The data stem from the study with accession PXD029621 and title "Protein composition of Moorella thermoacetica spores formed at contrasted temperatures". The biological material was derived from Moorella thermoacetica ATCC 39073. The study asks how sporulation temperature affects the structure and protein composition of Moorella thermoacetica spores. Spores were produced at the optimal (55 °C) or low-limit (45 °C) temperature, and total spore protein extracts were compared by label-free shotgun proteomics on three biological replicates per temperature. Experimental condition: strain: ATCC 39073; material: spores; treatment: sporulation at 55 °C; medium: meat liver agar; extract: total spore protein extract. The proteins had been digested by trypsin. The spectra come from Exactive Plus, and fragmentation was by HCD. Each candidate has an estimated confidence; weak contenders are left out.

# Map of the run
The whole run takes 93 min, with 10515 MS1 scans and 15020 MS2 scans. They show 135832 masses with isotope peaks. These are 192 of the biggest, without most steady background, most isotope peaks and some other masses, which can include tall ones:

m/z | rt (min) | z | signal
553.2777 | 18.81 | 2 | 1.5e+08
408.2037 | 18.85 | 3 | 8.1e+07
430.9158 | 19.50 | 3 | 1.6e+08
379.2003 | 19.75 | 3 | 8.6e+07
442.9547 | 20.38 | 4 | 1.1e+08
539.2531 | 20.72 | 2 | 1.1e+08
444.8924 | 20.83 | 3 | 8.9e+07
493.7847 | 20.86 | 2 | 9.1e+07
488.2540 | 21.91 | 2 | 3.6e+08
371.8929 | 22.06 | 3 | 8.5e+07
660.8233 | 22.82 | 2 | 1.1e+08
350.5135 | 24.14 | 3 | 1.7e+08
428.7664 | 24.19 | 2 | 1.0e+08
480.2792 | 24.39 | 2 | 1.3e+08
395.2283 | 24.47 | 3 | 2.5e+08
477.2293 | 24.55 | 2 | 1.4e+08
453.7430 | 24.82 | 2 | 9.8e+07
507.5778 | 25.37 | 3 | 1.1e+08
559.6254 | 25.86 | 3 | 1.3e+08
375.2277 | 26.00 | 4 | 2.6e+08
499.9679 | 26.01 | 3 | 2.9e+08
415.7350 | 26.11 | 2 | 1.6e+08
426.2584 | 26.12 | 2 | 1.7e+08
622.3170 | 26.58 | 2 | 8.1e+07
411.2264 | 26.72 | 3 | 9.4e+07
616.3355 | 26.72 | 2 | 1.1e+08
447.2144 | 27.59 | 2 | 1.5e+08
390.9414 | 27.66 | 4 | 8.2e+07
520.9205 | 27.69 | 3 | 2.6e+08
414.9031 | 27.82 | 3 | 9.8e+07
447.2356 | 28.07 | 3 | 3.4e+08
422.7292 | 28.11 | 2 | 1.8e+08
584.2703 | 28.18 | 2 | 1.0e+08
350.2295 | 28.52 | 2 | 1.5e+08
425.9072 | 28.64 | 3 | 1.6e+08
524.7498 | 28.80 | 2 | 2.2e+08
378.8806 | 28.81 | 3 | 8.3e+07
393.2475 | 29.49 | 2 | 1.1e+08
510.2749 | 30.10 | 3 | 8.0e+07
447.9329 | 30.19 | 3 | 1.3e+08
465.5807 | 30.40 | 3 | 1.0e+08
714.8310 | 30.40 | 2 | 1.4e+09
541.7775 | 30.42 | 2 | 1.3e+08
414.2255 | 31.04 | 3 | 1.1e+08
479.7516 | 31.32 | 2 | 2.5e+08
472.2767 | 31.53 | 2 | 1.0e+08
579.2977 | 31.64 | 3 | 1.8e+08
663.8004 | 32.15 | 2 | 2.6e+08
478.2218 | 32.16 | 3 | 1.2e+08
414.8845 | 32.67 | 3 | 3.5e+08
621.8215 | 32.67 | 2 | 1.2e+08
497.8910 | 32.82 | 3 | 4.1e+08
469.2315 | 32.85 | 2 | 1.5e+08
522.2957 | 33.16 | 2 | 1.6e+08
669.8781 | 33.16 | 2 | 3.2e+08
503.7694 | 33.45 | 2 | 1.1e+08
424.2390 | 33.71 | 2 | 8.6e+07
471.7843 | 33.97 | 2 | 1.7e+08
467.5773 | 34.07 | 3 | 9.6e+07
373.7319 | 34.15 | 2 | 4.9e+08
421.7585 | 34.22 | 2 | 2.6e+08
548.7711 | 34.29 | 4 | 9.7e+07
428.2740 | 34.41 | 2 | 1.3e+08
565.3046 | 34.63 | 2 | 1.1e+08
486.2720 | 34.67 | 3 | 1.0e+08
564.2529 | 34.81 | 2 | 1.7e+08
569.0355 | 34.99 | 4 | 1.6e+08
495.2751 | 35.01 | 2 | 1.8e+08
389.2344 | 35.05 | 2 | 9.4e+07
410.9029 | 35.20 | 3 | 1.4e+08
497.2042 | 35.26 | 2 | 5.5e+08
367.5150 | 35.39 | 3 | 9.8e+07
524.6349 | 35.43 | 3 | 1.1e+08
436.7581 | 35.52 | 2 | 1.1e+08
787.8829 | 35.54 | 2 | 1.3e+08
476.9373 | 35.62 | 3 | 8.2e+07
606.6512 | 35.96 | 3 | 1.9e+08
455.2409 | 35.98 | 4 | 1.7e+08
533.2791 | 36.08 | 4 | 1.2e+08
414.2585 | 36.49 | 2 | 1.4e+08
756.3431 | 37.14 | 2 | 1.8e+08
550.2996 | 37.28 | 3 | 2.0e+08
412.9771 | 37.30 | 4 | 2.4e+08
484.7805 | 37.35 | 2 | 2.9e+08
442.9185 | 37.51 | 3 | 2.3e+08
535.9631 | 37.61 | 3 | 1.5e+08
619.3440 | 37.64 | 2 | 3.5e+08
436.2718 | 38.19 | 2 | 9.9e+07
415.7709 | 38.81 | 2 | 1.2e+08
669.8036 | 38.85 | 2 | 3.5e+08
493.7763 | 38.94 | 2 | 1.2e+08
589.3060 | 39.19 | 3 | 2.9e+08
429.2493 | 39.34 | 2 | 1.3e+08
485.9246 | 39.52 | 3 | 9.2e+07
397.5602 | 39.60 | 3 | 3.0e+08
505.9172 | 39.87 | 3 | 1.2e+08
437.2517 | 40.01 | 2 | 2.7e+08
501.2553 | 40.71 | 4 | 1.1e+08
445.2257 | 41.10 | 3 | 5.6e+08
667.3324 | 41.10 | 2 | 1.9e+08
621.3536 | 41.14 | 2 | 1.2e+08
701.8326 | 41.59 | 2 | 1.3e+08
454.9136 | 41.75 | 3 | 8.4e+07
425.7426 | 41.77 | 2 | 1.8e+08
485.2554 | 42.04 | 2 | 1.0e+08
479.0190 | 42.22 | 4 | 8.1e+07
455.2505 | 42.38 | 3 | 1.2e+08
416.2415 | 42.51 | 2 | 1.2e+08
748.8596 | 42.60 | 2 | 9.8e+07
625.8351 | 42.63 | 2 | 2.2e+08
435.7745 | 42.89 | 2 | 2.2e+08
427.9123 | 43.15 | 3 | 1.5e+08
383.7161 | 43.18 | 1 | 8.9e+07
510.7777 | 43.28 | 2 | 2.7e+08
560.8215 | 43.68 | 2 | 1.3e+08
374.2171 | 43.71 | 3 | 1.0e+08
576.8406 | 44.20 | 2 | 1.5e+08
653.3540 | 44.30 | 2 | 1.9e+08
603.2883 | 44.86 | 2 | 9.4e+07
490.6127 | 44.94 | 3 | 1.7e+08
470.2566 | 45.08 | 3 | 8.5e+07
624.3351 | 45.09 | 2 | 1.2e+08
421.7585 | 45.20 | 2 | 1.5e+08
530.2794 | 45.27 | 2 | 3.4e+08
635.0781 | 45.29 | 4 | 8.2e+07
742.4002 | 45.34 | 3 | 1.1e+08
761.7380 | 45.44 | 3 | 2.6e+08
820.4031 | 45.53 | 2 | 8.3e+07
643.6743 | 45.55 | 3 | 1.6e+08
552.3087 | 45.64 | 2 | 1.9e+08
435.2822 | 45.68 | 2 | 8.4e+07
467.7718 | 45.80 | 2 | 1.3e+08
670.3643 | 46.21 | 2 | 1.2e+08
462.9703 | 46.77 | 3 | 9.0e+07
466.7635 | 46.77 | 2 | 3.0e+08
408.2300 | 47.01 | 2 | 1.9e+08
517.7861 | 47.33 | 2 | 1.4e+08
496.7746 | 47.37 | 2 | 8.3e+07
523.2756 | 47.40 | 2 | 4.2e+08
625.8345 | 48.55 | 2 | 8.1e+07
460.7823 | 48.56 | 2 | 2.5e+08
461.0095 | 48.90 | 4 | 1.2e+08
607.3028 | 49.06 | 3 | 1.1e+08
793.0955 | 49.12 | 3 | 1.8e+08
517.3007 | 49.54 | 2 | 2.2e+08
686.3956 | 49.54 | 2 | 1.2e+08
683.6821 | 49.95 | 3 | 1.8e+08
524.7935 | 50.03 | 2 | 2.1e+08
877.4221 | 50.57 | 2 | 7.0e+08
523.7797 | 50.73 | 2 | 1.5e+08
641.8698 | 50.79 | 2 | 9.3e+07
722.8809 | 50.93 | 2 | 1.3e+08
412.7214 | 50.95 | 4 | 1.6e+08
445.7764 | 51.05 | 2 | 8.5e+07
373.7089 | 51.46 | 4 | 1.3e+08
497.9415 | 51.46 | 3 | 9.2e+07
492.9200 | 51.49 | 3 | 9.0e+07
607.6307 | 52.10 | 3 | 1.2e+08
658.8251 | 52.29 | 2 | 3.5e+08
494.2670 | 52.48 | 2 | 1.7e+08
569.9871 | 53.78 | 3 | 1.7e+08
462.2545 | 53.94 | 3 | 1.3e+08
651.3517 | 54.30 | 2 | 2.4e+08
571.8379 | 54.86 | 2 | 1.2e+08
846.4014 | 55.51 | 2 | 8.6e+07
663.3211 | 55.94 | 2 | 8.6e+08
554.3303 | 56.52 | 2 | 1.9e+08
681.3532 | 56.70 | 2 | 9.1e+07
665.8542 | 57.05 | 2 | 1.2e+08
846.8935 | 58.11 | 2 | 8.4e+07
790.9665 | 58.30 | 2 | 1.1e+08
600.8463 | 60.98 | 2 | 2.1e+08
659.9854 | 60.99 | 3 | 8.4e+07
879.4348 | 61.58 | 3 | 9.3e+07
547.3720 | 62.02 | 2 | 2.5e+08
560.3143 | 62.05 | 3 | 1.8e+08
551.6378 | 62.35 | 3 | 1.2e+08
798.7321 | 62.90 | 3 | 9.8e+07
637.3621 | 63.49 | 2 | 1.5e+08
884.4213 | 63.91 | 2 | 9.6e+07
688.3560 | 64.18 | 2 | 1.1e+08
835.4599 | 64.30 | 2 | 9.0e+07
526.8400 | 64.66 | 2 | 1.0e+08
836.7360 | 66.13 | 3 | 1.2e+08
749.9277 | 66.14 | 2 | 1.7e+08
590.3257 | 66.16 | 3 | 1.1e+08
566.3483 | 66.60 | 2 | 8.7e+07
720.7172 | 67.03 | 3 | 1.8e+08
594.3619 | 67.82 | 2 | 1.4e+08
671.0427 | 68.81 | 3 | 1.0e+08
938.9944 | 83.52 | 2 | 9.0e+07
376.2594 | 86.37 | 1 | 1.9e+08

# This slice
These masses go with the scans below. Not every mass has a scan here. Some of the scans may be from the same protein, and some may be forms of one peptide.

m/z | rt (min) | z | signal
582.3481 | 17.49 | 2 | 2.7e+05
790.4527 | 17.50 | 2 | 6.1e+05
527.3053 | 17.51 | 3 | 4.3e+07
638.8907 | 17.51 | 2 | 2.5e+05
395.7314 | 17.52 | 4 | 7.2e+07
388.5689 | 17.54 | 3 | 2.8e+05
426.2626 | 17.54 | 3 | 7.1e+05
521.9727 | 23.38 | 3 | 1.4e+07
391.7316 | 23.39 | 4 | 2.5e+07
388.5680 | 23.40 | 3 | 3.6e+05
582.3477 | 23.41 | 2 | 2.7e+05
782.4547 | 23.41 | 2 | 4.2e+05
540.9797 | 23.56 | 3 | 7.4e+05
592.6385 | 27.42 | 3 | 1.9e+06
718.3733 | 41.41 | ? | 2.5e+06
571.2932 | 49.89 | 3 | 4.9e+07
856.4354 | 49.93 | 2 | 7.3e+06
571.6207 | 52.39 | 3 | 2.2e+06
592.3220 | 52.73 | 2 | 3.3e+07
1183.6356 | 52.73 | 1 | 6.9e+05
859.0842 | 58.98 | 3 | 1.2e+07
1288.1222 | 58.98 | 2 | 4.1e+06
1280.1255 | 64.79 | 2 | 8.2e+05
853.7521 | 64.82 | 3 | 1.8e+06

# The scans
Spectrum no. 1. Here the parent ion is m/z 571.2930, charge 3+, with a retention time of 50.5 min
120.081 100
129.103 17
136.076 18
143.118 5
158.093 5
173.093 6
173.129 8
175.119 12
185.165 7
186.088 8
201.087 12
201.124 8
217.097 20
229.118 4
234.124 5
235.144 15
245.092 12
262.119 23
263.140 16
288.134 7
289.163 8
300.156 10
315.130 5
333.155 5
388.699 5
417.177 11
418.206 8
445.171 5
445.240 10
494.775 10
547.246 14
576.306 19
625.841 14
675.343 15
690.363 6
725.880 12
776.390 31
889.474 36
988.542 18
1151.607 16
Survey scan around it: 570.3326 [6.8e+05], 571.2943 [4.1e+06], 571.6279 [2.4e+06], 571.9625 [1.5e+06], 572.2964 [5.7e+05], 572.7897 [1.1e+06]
Fragment annotation: y1 at 175.12, y3 at 289.16, y4 at 418.21, y5 at 547.25, y6 at 675.34, y7 at 776.39, y7++ at 388.70, y8 at 889.47, y8++ at 445.24, y9 at 988.54, y9++ at 494.78, y10 at 1151.61, y10++ at 576.31, y11++ at 625.84, y12++ at 690.36, y13++ at 725.88, b2 at 262.12, b3 at 333.16, y1-NH3 at 158.09, b2-NH3 at 245.09, b4-NH3 at 445.17, a2 at 234.12, int AE-CO at 173.09, int NA at 186.09, int AE at 201.09, int EV-CO at 201.12, int EV at 229.12, int VY-CO at 235.14, int VY at 263.14, int AEV at 300.16, int NAE at 315.13, immonium F at 120.08, immonium Y at 136.08
Top candidate: FNAEVYVLTKEEGGR (99%)
Protein: Elongation factor Tu (tuf, Q2RFP5)

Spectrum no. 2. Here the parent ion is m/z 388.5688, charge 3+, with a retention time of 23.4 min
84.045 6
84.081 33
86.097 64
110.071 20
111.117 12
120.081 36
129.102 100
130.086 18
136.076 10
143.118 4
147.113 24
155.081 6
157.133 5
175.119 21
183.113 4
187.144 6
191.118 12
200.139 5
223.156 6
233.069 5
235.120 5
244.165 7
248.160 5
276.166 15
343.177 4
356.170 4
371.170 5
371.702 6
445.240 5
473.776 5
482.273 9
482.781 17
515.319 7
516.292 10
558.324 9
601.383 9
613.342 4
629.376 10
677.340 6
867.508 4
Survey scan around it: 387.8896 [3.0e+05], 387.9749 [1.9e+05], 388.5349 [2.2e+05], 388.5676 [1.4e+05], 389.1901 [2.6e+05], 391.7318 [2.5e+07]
Fragment annotation: y1 at 147.11, y2 at 248.16, y4 at 482.27, y8 at 867.51, y9++ at 482.78, b2 at 200.14, y1-H2O at 129.10, y1-NH3 at 130.09, y9-H2O++ at 473.78, b2-NH3 at 183.11, immonium K-NH3 at 84.08, immonium L/I at 86.10, immonium H at 110.07
Top candidate: AKPGSIKPHTK (99%)
Protein: Elongation factor Tu (tuf, Q2RFP5)

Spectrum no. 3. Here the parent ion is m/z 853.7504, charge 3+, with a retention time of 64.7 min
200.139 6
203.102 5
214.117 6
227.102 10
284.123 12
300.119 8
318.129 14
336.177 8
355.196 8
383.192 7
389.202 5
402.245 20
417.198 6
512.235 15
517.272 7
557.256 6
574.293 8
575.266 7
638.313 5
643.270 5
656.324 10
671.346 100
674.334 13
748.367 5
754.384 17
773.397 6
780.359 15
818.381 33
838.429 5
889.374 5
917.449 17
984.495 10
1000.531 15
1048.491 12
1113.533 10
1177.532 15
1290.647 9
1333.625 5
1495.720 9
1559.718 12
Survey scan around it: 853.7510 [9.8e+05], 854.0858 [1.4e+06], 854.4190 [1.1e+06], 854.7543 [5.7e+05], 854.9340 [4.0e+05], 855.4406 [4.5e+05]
Fragment annotation: y3 at 402.25, y4 at 517.27, y5 at 574.29, y6 at 671.35, y6++ at 336.18, y7 at 818.38, y8 at 917.45, y9 at 1048.49, y10 at 1177.53, y12 at 1333.63, y14 at 1559.72, y14++ at 780.36, b2 at 203.10, b3 at 318.13, b4 at 417.20, b6 at 575.27, b7 at 674.33, b8 at 773.40, b10 at 1000.53, y7-CH4SO at 754.38, y9-CH4SO at 984.50, y10-CH4SO at 1113.53, y14-CH4SO at 1495.72, y14-CH4SO++ at 748.37, b3-H2O at 300.12, b6-H2O at 557.26, b7-H2O at 656.32, a4 at 389.20, int VN at 214.12, int PE at 227.10, int PEG at 284.12, int PEGV at 383.19, int PEGVE at 512.24, int PEGVEM at 643.27
Top candidate: TTDVTGVVNLPEGVEMVM[+15.9949]PGDNIR (99%)
Protein: Elongation factor Tu (tuf, Q2RFP5)

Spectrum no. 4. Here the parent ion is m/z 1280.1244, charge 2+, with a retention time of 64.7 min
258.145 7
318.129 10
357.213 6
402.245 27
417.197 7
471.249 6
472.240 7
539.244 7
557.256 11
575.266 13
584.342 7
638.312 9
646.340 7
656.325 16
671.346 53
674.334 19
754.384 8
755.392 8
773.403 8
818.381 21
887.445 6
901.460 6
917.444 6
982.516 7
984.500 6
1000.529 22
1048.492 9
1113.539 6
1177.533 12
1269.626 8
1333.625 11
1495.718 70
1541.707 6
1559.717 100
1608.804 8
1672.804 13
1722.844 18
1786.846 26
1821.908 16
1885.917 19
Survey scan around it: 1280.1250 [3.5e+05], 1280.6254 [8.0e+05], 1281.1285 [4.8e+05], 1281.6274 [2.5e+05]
Same neutral mass as scan 3, at another charge and at about the same time. Recurring here: that scan's y3, y6, y7, y8, y9, y10, y12 and y14.
Fragment annotation: y3 at 402.25, y6 at 671.35, y7 at 818.38, y8 at 917.44, y9 at 1048.49, y10 at 1177.53, y12 at 1333.63, y14 at 1559.72, y15 at 1672.80, y16 at 1786.85, y17 at 1885.92, b3 at 318.13, b4 at 417.20, b6 at 575.27, b7 at 674.33, b8 at 773.40, b9 at 887.45, b10 at 1000.53, y7-CH4SO at 754.38, y10-CH4SO at 1113.54, y12-CH4SO at 1269.63, y14-CH4SO at 1495.72, y14-H2O at 1541.71, y15-CH4SO at 1608.80, y16-CH4SO at 1722.84, y17-CH4SO at 1821.91, b6-H2O at 557.26, b7-H2O at 656.33, b8-H2O at 755.39, b10-H2O at 982.52, a7 at 646.34, int VTG at 258.15, int VTGV at 357.21
Top candidate: TTDVTGVVNLPEGVEMVM[+15.9949]PGDNIR (98%)
Protein: Elongation factor Tu (tuf, Q2RFP5)

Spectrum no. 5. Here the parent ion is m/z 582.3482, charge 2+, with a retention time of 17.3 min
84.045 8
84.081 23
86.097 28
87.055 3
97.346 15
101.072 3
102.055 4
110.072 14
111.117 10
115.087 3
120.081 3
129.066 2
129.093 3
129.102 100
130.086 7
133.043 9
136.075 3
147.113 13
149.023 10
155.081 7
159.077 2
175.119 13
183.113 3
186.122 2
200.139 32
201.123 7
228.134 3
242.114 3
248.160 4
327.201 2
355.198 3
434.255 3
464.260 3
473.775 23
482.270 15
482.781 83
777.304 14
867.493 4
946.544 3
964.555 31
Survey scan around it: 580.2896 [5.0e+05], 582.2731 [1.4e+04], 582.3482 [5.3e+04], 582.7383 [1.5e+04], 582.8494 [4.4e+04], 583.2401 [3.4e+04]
Same neutral mass as scan 2, at another charge, but 6 min earlier. Shared peaks include scan 2's b2, y1, y2, y4 and y9++.
Fragment annotation: y1 at 147.11, y2 at 248.16, y4 at 482.27, y8++ at 434.26, y9 at 964.56, y9++ at 482.78, b2 at 200.14, y1-H2O at 129.10, y1-NH3 at 130.09, y4-H2O at 464.26, y9-H2O at 946.54, y9-H2O++ at 473.78, b2-NH3 at 183.11, int PG at 155.08, int SI at 201.12, int PGS at 242.11, int PGSI at 355.20, immonium K-NH3 at 84.08, immonium L/I at 86.10, immonium H at 110.07
Top candidate: AKPGSIKPHTK (99%)
Protein: Elongation factor Tu (tuf, Q2RFP5)

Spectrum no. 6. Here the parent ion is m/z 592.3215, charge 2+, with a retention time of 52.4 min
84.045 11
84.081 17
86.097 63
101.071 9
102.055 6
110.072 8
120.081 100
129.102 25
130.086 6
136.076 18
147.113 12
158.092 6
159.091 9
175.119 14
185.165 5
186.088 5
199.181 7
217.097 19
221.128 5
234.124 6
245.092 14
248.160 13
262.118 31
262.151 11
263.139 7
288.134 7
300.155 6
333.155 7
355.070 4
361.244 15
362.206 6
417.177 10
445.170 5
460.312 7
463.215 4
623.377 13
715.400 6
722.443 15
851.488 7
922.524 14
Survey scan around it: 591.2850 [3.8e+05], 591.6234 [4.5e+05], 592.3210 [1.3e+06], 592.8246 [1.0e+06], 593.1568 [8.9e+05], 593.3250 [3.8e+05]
Relative to scan 1, the neutral mass is about 528.23 Da lighter. Recurring here: that scan's b2 and b3. Shifted by that mass: scan 1's y6 to 147.11 (y1 here), y7 to 248.16 (y2 here), y8 to 361.24 (y3 here), y9 to 460.31 (y4 here), y10 to 623.38 (y5 here).
Fragment annotation: y1 at 147.11, y2 at 248.16, y3 at 361.24, y4 at 460.31, y5 at 623.38, y6 at 722.44, y7 at 851.49, y8 at 922.52, b2 at 262.12, b3 at 333.16, y1-H2O at 129.10, y1-NH3 at 130.09, b2-NH3 at 245.09, b4-NH3 at 445.17, a2 at 234.12, int NA-CO at 158.09, int NA at 186.09, int VY at 263.14, int AEV at 300.16, int VYV at 362.21, int AEVY at 463.22, immonium E-H2O at 84.05, immonium K-NH3 at 84.08, immonium L/I at 86.10, immonium E at 102.06, immonium F at 120.08, immonium Y at 136.08
Top candidate: FNAEVYVLTK (99%)
Protein: Elongation factor Tu (tuf, Q2RFP5)

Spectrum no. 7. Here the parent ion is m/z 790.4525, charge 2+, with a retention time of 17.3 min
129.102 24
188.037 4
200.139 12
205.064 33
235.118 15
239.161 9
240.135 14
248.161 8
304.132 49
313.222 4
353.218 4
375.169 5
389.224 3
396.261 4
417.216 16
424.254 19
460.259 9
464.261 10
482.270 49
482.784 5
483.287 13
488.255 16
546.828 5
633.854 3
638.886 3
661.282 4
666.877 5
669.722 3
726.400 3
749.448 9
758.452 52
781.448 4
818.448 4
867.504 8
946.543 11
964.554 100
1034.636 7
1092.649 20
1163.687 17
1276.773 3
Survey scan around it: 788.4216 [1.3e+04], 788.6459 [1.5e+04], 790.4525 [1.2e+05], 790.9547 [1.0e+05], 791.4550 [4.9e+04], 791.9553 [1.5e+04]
Compared with scan 2, this peptide measures about 416.21 Da heavier. The peaks in common include scan 2's y2, y4, y8 and y9++.
Fragment annotation: y2 at 248.16, y4 at 482.27, y8 at 867.50, y9 at 964.55, y9++ at 482.78, y10 at 1092.65, y10++ at 546.83, y11 at 1163.69, y12 at 1276.77, y12++ at 638.89, b2 at 205.06, b3 at 304.13, b4 at 417.22, b5 at 488.26, b13++ at 666.88, y1-H2O at 129.10, y4-H2O at 464.26, y9-H2O at 946.54, b3-CH4SO at 240.14, b4-CH4SO at 353.22, b5-CH4SO at 424.25, b11-CH4SO at 1034.64, a4 at 389.22, a5 at 460.26, precursor-CH4SO++ at 758.45, precursor-H2O++ at 781.45, int AK at 200.14, int PH at 235.12, int LAK at 313.22
Top candidate: GM[+15.9949]VLAKPGSIKPHTK (99%)
Protein: Elongation factor Tu (tuf, Q2RFP5)

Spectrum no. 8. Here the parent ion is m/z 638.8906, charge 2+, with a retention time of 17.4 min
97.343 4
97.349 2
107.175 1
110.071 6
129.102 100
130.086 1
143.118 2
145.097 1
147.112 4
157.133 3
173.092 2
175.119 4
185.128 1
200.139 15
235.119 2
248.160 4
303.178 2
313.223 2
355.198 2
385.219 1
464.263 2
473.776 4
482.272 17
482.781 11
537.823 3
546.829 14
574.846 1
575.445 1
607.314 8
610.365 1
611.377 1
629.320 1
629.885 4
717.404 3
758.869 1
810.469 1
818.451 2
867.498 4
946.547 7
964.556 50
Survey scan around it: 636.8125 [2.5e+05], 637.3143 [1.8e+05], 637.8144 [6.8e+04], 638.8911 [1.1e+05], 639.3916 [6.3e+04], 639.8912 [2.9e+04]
Against scan 2, this peptide measures about 113.08 Da heavier. Shared peaks include that scan's y1, y2, y4, y8 and y9++. Shifted by that mass: that scan's b2 to 313.22 (b3 here).
Fragment annotation: y1 at 147.11, y2 at 248.16, y3 at 385.22, y4 at 482.27, y5 at 610.37, y8 at 867.50, y9 at 964.56, y9++ at 482.78, y10++ at 546.83, b2 at 185.13, b3 at 313.22, y1-H2O at 129.10, y1-NH3 at 130.09, y4-H2O at 464.26, y9-H2O at 946.55, y9-H2O++ at 473.78, y10-H2O++ at 537.82, a2 at 157.13, precursor-H2O++ at 629.89, int AK at 200.14, int PH at 235.12, int PGSI at 355.20, immonium H at 110.07
Top candidate: LAKPGSIKPHTK (99%)
Protein: Elongation factor Tu (tuf, Q2RFP5)

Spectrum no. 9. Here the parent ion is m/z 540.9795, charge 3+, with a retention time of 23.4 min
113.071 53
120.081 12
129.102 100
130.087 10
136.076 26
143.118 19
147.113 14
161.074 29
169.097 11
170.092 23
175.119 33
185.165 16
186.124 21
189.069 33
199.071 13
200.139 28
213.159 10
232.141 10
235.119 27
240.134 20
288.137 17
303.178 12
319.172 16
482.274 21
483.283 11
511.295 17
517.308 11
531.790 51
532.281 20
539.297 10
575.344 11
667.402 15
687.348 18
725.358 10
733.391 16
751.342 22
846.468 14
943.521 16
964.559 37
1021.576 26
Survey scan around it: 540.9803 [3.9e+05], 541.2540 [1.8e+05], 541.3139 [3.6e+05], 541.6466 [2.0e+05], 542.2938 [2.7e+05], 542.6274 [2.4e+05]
Fragment annotation: y1 at 147.11, y4 at 539.30, y9 at 1021.58, y9++ at 511.30, y10++ at 575.34, y12++ at 667.40, b2 at 189.07, b3 at 288.14, y1-H2O at 129.10, y1-NH3 at 130.09, a2 at 161.07
Top candidate: GMVLAKPGSIKPH[+57.0215]TK (15%) or GMVLAKPGSIK[+57.0215]PHTK (15%) or GMVLAK[+57.0215]PGSIKPHTK (5%) or none of these (65%)
Positional isomers that this scan does not fully resolve.
Protein: Elongation factor Tu (tuf, Q2RFP5), if the peptide is right

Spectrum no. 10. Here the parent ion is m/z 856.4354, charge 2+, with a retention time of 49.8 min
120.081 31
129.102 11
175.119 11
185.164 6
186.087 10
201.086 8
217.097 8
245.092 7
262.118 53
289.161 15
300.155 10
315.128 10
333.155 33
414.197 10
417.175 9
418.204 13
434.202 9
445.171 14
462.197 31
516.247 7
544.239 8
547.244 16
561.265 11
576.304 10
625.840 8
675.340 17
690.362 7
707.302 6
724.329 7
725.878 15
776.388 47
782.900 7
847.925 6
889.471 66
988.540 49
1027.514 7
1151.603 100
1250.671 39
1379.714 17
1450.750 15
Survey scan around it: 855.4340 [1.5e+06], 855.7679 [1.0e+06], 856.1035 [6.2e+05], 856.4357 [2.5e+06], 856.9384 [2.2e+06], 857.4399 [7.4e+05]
The same neutral mass as scan 1, in a different charge state. Recurring here: that scan's y7, y8, y9, y10, y10++, y11++, y12++ and y13++.
Fragment annotation: y1 at 175.12, y3 at 289.16, y4 at 418.20, y5 at 547.24, y6 at 675.34, y7 at 776.39, y8 at 889.47, y9 at 988.54, y10 at 1151.60, y10++ at 576.30, y11 at 1250.67, y11++ at 625.84, y12 at 1379.71, y12++ at 690.36, y13 at 1450.75, y13++ at 725.88, y14++ at 782.90, b2 at 262.12, b3 at 333.16, b4 at 462.20, b5 at 561.27, b6 at 724.33, b2-NH3 at 245.09, b4-NH3 at 445.17, b5-NH3 at 544.24, b6-NH3 at 707.30, a4 at 434.20, precursor-NH3++ at 847.93, int NA at 186.09, int AE at 201.09, int AEV at 300.16, int NAE at 315.13, int NAEV at 414.20, immonium F at 120.08
Top candidate: FNAEVYVLTKEEGGR (99%)
Protein: Elongation factor Tu (tuf, Q2RFP5)

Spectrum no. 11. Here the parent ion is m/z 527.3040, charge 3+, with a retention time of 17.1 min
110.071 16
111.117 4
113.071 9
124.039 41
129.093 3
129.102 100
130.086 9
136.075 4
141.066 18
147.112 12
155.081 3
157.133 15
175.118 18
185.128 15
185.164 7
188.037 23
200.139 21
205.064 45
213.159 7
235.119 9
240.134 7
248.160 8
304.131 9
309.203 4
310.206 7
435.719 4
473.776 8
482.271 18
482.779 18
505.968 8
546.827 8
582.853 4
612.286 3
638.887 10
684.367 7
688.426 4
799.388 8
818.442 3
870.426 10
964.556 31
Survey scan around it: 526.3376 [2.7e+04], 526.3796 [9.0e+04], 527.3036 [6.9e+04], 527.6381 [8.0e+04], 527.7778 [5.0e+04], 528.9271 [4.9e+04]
Same neutral mass as scan 7, in a different charge state and at about the same time. The peaks in common include that scan's b2, b3, y2, y4, y9, y9++, y10++ and y12++.
Fragment annotation: y1 at 147.11, y2 at 248.16, y4 at 482.27, y9 at 964.56, y9++ at 482.78, y10++ at 546.83, y12++ at 638.89, y13++ at 688.43, b2 at 205.06, b3 at 304.13, y1-H2O at 129.10, y1-NH3 at 130.09, y9-H2O++ at 473.78, b2-CH4SO at 141.07, b3-CH4SO at 240.13, precursor-CH4SO+++ at 505.97, immonium H at 110.07
Top candidate: GM[+15.9949]VLAKPGSIKPHTK (99%)
Protein: Elongation factor Tu (tuf, Q2RFP5)

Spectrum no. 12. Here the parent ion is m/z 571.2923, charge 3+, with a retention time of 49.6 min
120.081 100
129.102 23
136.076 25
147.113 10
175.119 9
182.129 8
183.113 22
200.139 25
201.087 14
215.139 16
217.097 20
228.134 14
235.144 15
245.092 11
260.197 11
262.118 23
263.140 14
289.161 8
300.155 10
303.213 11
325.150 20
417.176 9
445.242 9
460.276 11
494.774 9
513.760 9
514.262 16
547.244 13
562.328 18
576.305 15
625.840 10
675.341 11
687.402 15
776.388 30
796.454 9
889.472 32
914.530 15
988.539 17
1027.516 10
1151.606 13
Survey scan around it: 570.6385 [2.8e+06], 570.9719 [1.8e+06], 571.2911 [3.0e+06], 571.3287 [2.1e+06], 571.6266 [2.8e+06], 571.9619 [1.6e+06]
The same neutral mass as scan 10, in a different charge state and at about the same time. The peaks in common include that scan's y5, y6, y7, y8, y9, y10, y10++ and y11++.
Fragment annotation: y1 at 175.12, y3 at 289.16, y5 at 547.24, y6 at 675.34, y7 at 776.39, y8 at 889.47, y8++ at 445.24, y9 at 988.54, y9++ at 494.77, y10 at 1151.61, y10++ at 576.31, y11++ at 625.84, b2 at 262.12, b2-NH3 at 245.09, int AE at 201.09, int LT at 215.14, int VY-CO at 235.14, int VY at 263.14, int AEV at 300.16, immonium F at 120.08, immonium Y at 136.08
Top candidate: FNAEVYVLTKEEGGR (99%)
Protein: Elongation factor Tu (tuf, Q2RFP5)

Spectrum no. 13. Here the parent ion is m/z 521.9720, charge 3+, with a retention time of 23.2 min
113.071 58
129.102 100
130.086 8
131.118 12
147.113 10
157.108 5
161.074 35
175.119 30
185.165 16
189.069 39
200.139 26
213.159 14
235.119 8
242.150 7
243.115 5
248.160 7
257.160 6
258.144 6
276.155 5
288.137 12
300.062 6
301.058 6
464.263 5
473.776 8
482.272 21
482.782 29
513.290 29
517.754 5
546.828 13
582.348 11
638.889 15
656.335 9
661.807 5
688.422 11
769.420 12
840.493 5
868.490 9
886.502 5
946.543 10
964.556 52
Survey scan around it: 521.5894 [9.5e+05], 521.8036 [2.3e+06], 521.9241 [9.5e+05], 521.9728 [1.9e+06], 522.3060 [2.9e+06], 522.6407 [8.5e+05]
Relative to scan 11, the neutral mass is about 16.00 Da lighter. The peaks in common include that scan's y1, y2, y4, y9, y9++, y10++, y12++ and y13++. Shifted by that mass: scan 11's b2 to 189.07, b3 to 288.14.
Fragment annotation: y1 at 147.11, y2 at 248.16, y4 at 482.27, y9 at 964.56, y9++ at 482.78, y10++ at 546.83, y11++ at 582.35, y12++ at 638.89, y13++ at 688.42, b2 at 189.07, b3 at 288.14, y1-H2O at 129.10, y1-NH3 at 130.09, y4-H2O at 464.26, y9-H2O at 946.54, y9-H2O++ at 473.78, a2 at 161.07, int VL-CO at 185.17, int AK at 200.14, int VL at 213.16, int PH at 235.12, int GSI at 258.14
Top candidate: GMVLAKPGSIKPHTK (99%)
Protein: Elongation factor Tu (tuf, Q2RFP5)

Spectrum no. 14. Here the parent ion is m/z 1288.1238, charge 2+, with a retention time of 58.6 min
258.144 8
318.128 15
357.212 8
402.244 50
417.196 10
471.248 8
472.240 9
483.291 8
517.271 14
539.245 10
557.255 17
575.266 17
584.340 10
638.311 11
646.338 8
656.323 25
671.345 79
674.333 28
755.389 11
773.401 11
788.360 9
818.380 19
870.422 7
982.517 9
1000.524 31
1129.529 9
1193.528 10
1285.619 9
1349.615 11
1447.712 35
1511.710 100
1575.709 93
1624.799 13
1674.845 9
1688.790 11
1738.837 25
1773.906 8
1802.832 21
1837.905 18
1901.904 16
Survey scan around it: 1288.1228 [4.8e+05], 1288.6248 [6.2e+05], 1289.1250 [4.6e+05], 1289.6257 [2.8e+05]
Compared with scan 4, the neutral mass is about 16.00 Da heavier. Recurring here: that scan's b4, b6, b7, b8, b10, y3, y6 and y7. Shifted by that mass: scan 4's y10 to 1193.53, y12 to 1349.62, y14 to 1575.71, y15 to 1688.79, y16 to 1802.83.
Fragment annotation: y3 at 402.24, y4 at 517.27, y6 at 671.35, y7 at 818.38, y10 at 1193.53, y12 at 1349.62, y14 at 1575.71, y14++ at 788.36, y15 at 1688.79, y16 at 1802.83, y17 at 1901.90, b3 at 318.13, b4 at 417.20, b6 at 575.27, b7 at 674.33, b8 at 773.40, b10 at 1000.52, y10-CH4SO at 1129.53, y12-CH4SO at 1285.62, y14-CH4SO at 1511.71, y15-CH4SO at 1624.80, y16-CH4SO at 1738.84, y17-CH4SO at 1837.91, b6-H2O at 557.26, b7-H2O at 656.32, b8-H2O at 755.39, b9-NH3 at 870.42, b10-H2O at 982.52, a7 at 646.34, int VTG at 258.14, int VTGV at 357.21
Top candidate: TTDVTGVVNLPEGVEM[+15.9949]VM[+15.9949]PGDNIR (99%)
Protein: Elongation factor Tu (tuf, Q2RFP5)

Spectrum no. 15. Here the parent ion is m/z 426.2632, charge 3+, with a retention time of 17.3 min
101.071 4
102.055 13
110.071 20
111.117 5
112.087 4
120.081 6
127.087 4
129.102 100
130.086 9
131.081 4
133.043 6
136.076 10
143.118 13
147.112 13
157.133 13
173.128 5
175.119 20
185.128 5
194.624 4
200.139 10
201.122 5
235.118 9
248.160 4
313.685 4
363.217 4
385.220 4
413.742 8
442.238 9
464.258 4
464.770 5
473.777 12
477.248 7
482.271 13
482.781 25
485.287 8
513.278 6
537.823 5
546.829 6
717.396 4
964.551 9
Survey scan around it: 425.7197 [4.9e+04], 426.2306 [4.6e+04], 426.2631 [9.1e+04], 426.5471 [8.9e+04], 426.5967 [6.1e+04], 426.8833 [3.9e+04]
The same neutral mass as scan 8, at another charge and at about the same time. The peaks in common include scan 8's b2, y1, y2, y3, y4, y9, y9++ and y10++.
Fragment annotation: y1 at 147.11, y2 at 248.16, y3 at 385.22, y4 at 482.27, y9 at 964.55, y9++ at 482.78, y10++ at 546.83, b2 at 185.13, y1-H2O at 129.10, y1-NH3 at 130.09, y4-H2O at 464.26, y9-H2O++ at 473.78, y10-H2O++ at 537.82, a2 at 157.13, immonium H at 110.07
Top candidate: LAKPGSIKPHTK (99%)
Protein: Elongation factor Tu (tuf, Q2RFP5)

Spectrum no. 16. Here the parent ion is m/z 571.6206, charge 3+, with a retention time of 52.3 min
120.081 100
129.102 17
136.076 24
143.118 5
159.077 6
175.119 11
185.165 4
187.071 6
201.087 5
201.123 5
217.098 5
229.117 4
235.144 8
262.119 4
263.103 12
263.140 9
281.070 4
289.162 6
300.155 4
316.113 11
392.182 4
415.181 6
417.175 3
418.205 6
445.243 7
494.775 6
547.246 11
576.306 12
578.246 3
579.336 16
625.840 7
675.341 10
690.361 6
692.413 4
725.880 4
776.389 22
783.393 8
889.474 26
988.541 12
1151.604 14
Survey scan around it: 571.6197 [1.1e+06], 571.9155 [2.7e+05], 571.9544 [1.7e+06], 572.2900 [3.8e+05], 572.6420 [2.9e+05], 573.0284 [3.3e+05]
Relative to scan 1, the neutral mass is about 0.98 Da heavier. Shared peaks include that scan's y8++, y9, y9++, y10, y10++, y11++, y12++ and y13++. Moved by the same mass: that scan's b2 to 263.10.
Fragment annotation: y1 at 175.12, y3 at 289.16, y4 at 418.21, y5 at 547.25, y6 at 675.34, y7 at 776.39, y8 at 889.47, y8++ at 445.24, y9 at 988.54, y9++ at 494.78, y10 at 1151.60, y10++ at 576.31, y11++ at 625.84, y12++ at 690.36, y13++ at 725.88, y14++ at 783.39, b2 at 263.10, int N[+0.9840]A-CO at 159.08, int N[+0.9840]A at 187.07, int AE at 201.09, int EV-CO at 201.12, int EV at 229.12, int VY-CO at 235.14, int VY at 263.14, int AEV at 300.16, int N[+0.9840]AE at 316.11, int EVY at 392.18, int N[+0.9840]AEV at 415.18, immonium F at 120.08, immonium Y at 136.08
Top candidate: FN[+0.9840]AEVYVLTKEEGGR (99%)
Protein: Elongation factor Tu (tuf, Q2RFP5)

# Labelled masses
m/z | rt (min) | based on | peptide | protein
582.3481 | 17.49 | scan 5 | AKPGSIKPHTK | tuf
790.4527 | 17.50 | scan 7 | GM[+15.9949]VLAKPGSIKPHTK | tuf
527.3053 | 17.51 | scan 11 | GM[+15.9949]VLAKPGSIKPHTK | tuf
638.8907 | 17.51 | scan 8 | LAKPGSIKPHTK | tuf
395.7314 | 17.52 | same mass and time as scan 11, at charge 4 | GM[+15.9949]VLAKPGSIKPHTK | tuf
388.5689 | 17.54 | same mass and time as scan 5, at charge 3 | AKPGSIKPHTK | tuf
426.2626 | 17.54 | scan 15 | LAKPGSIKPHTK | tuf
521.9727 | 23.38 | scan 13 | GMVLAKPGSIKPHTK | tuf
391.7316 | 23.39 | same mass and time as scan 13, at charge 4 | GMVLAKPGSIKPHTK | tuf
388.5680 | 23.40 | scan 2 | AKPGSIKPHTK | tuf
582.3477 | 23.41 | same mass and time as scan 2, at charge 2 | AKPGSIKPHTK | tuf
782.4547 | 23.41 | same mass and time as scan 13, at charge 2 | GMVLAKPGSIKPHTK | tuf
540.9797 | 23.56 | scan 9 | GMVLAKPGSIKPH[+57.0215]TK (only a guess) | tuf, if the peptide is right
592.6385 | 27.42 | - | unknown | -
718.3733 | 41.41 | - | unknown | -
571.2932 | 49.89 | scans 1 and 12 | FNAEVYVLTKEEGGR | tuf
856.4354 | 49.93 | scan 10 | FNAEVYVLTKEEGGR | tuf
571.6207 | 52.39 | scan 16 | FN[+0.9840]AEVYVLTKEEGGR | tuf
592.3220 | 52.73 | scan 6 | FNAEVYVLTK | tuf
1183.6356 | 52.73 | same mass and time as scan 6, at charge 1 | FNAEVYVLTK | tuf
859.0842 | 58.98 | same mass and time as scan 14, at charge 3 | TTDVTGVVNLPEGVEM[+15.9949]VM[+15.9949]PGDNIR | tuf
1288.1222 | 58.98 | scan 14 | TTDVTGVVNLPEGVEM[+15.9949]VM[+15.9949]PGDNIR | tuf
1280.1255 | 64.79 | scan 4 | TTDVTGVVNLPEGVEMVM[+15.9949]PGDNIR | tuf
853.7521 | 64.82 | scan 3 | TTDVTGVVNLPEGVEMVM[+15.9949]PGDNIR | tuf

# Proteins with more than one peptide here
- Scans 1, 2, 3, 4, 5, 6, 7, 8, 10, 11, 12, 13, 14, 15 and 16: 6 peptides of Elongation factor Tu (tuf, Q2RFP5). These scans cover residues 296-325 and 341-364 of its 400 residues. Scan 9 may belong here too.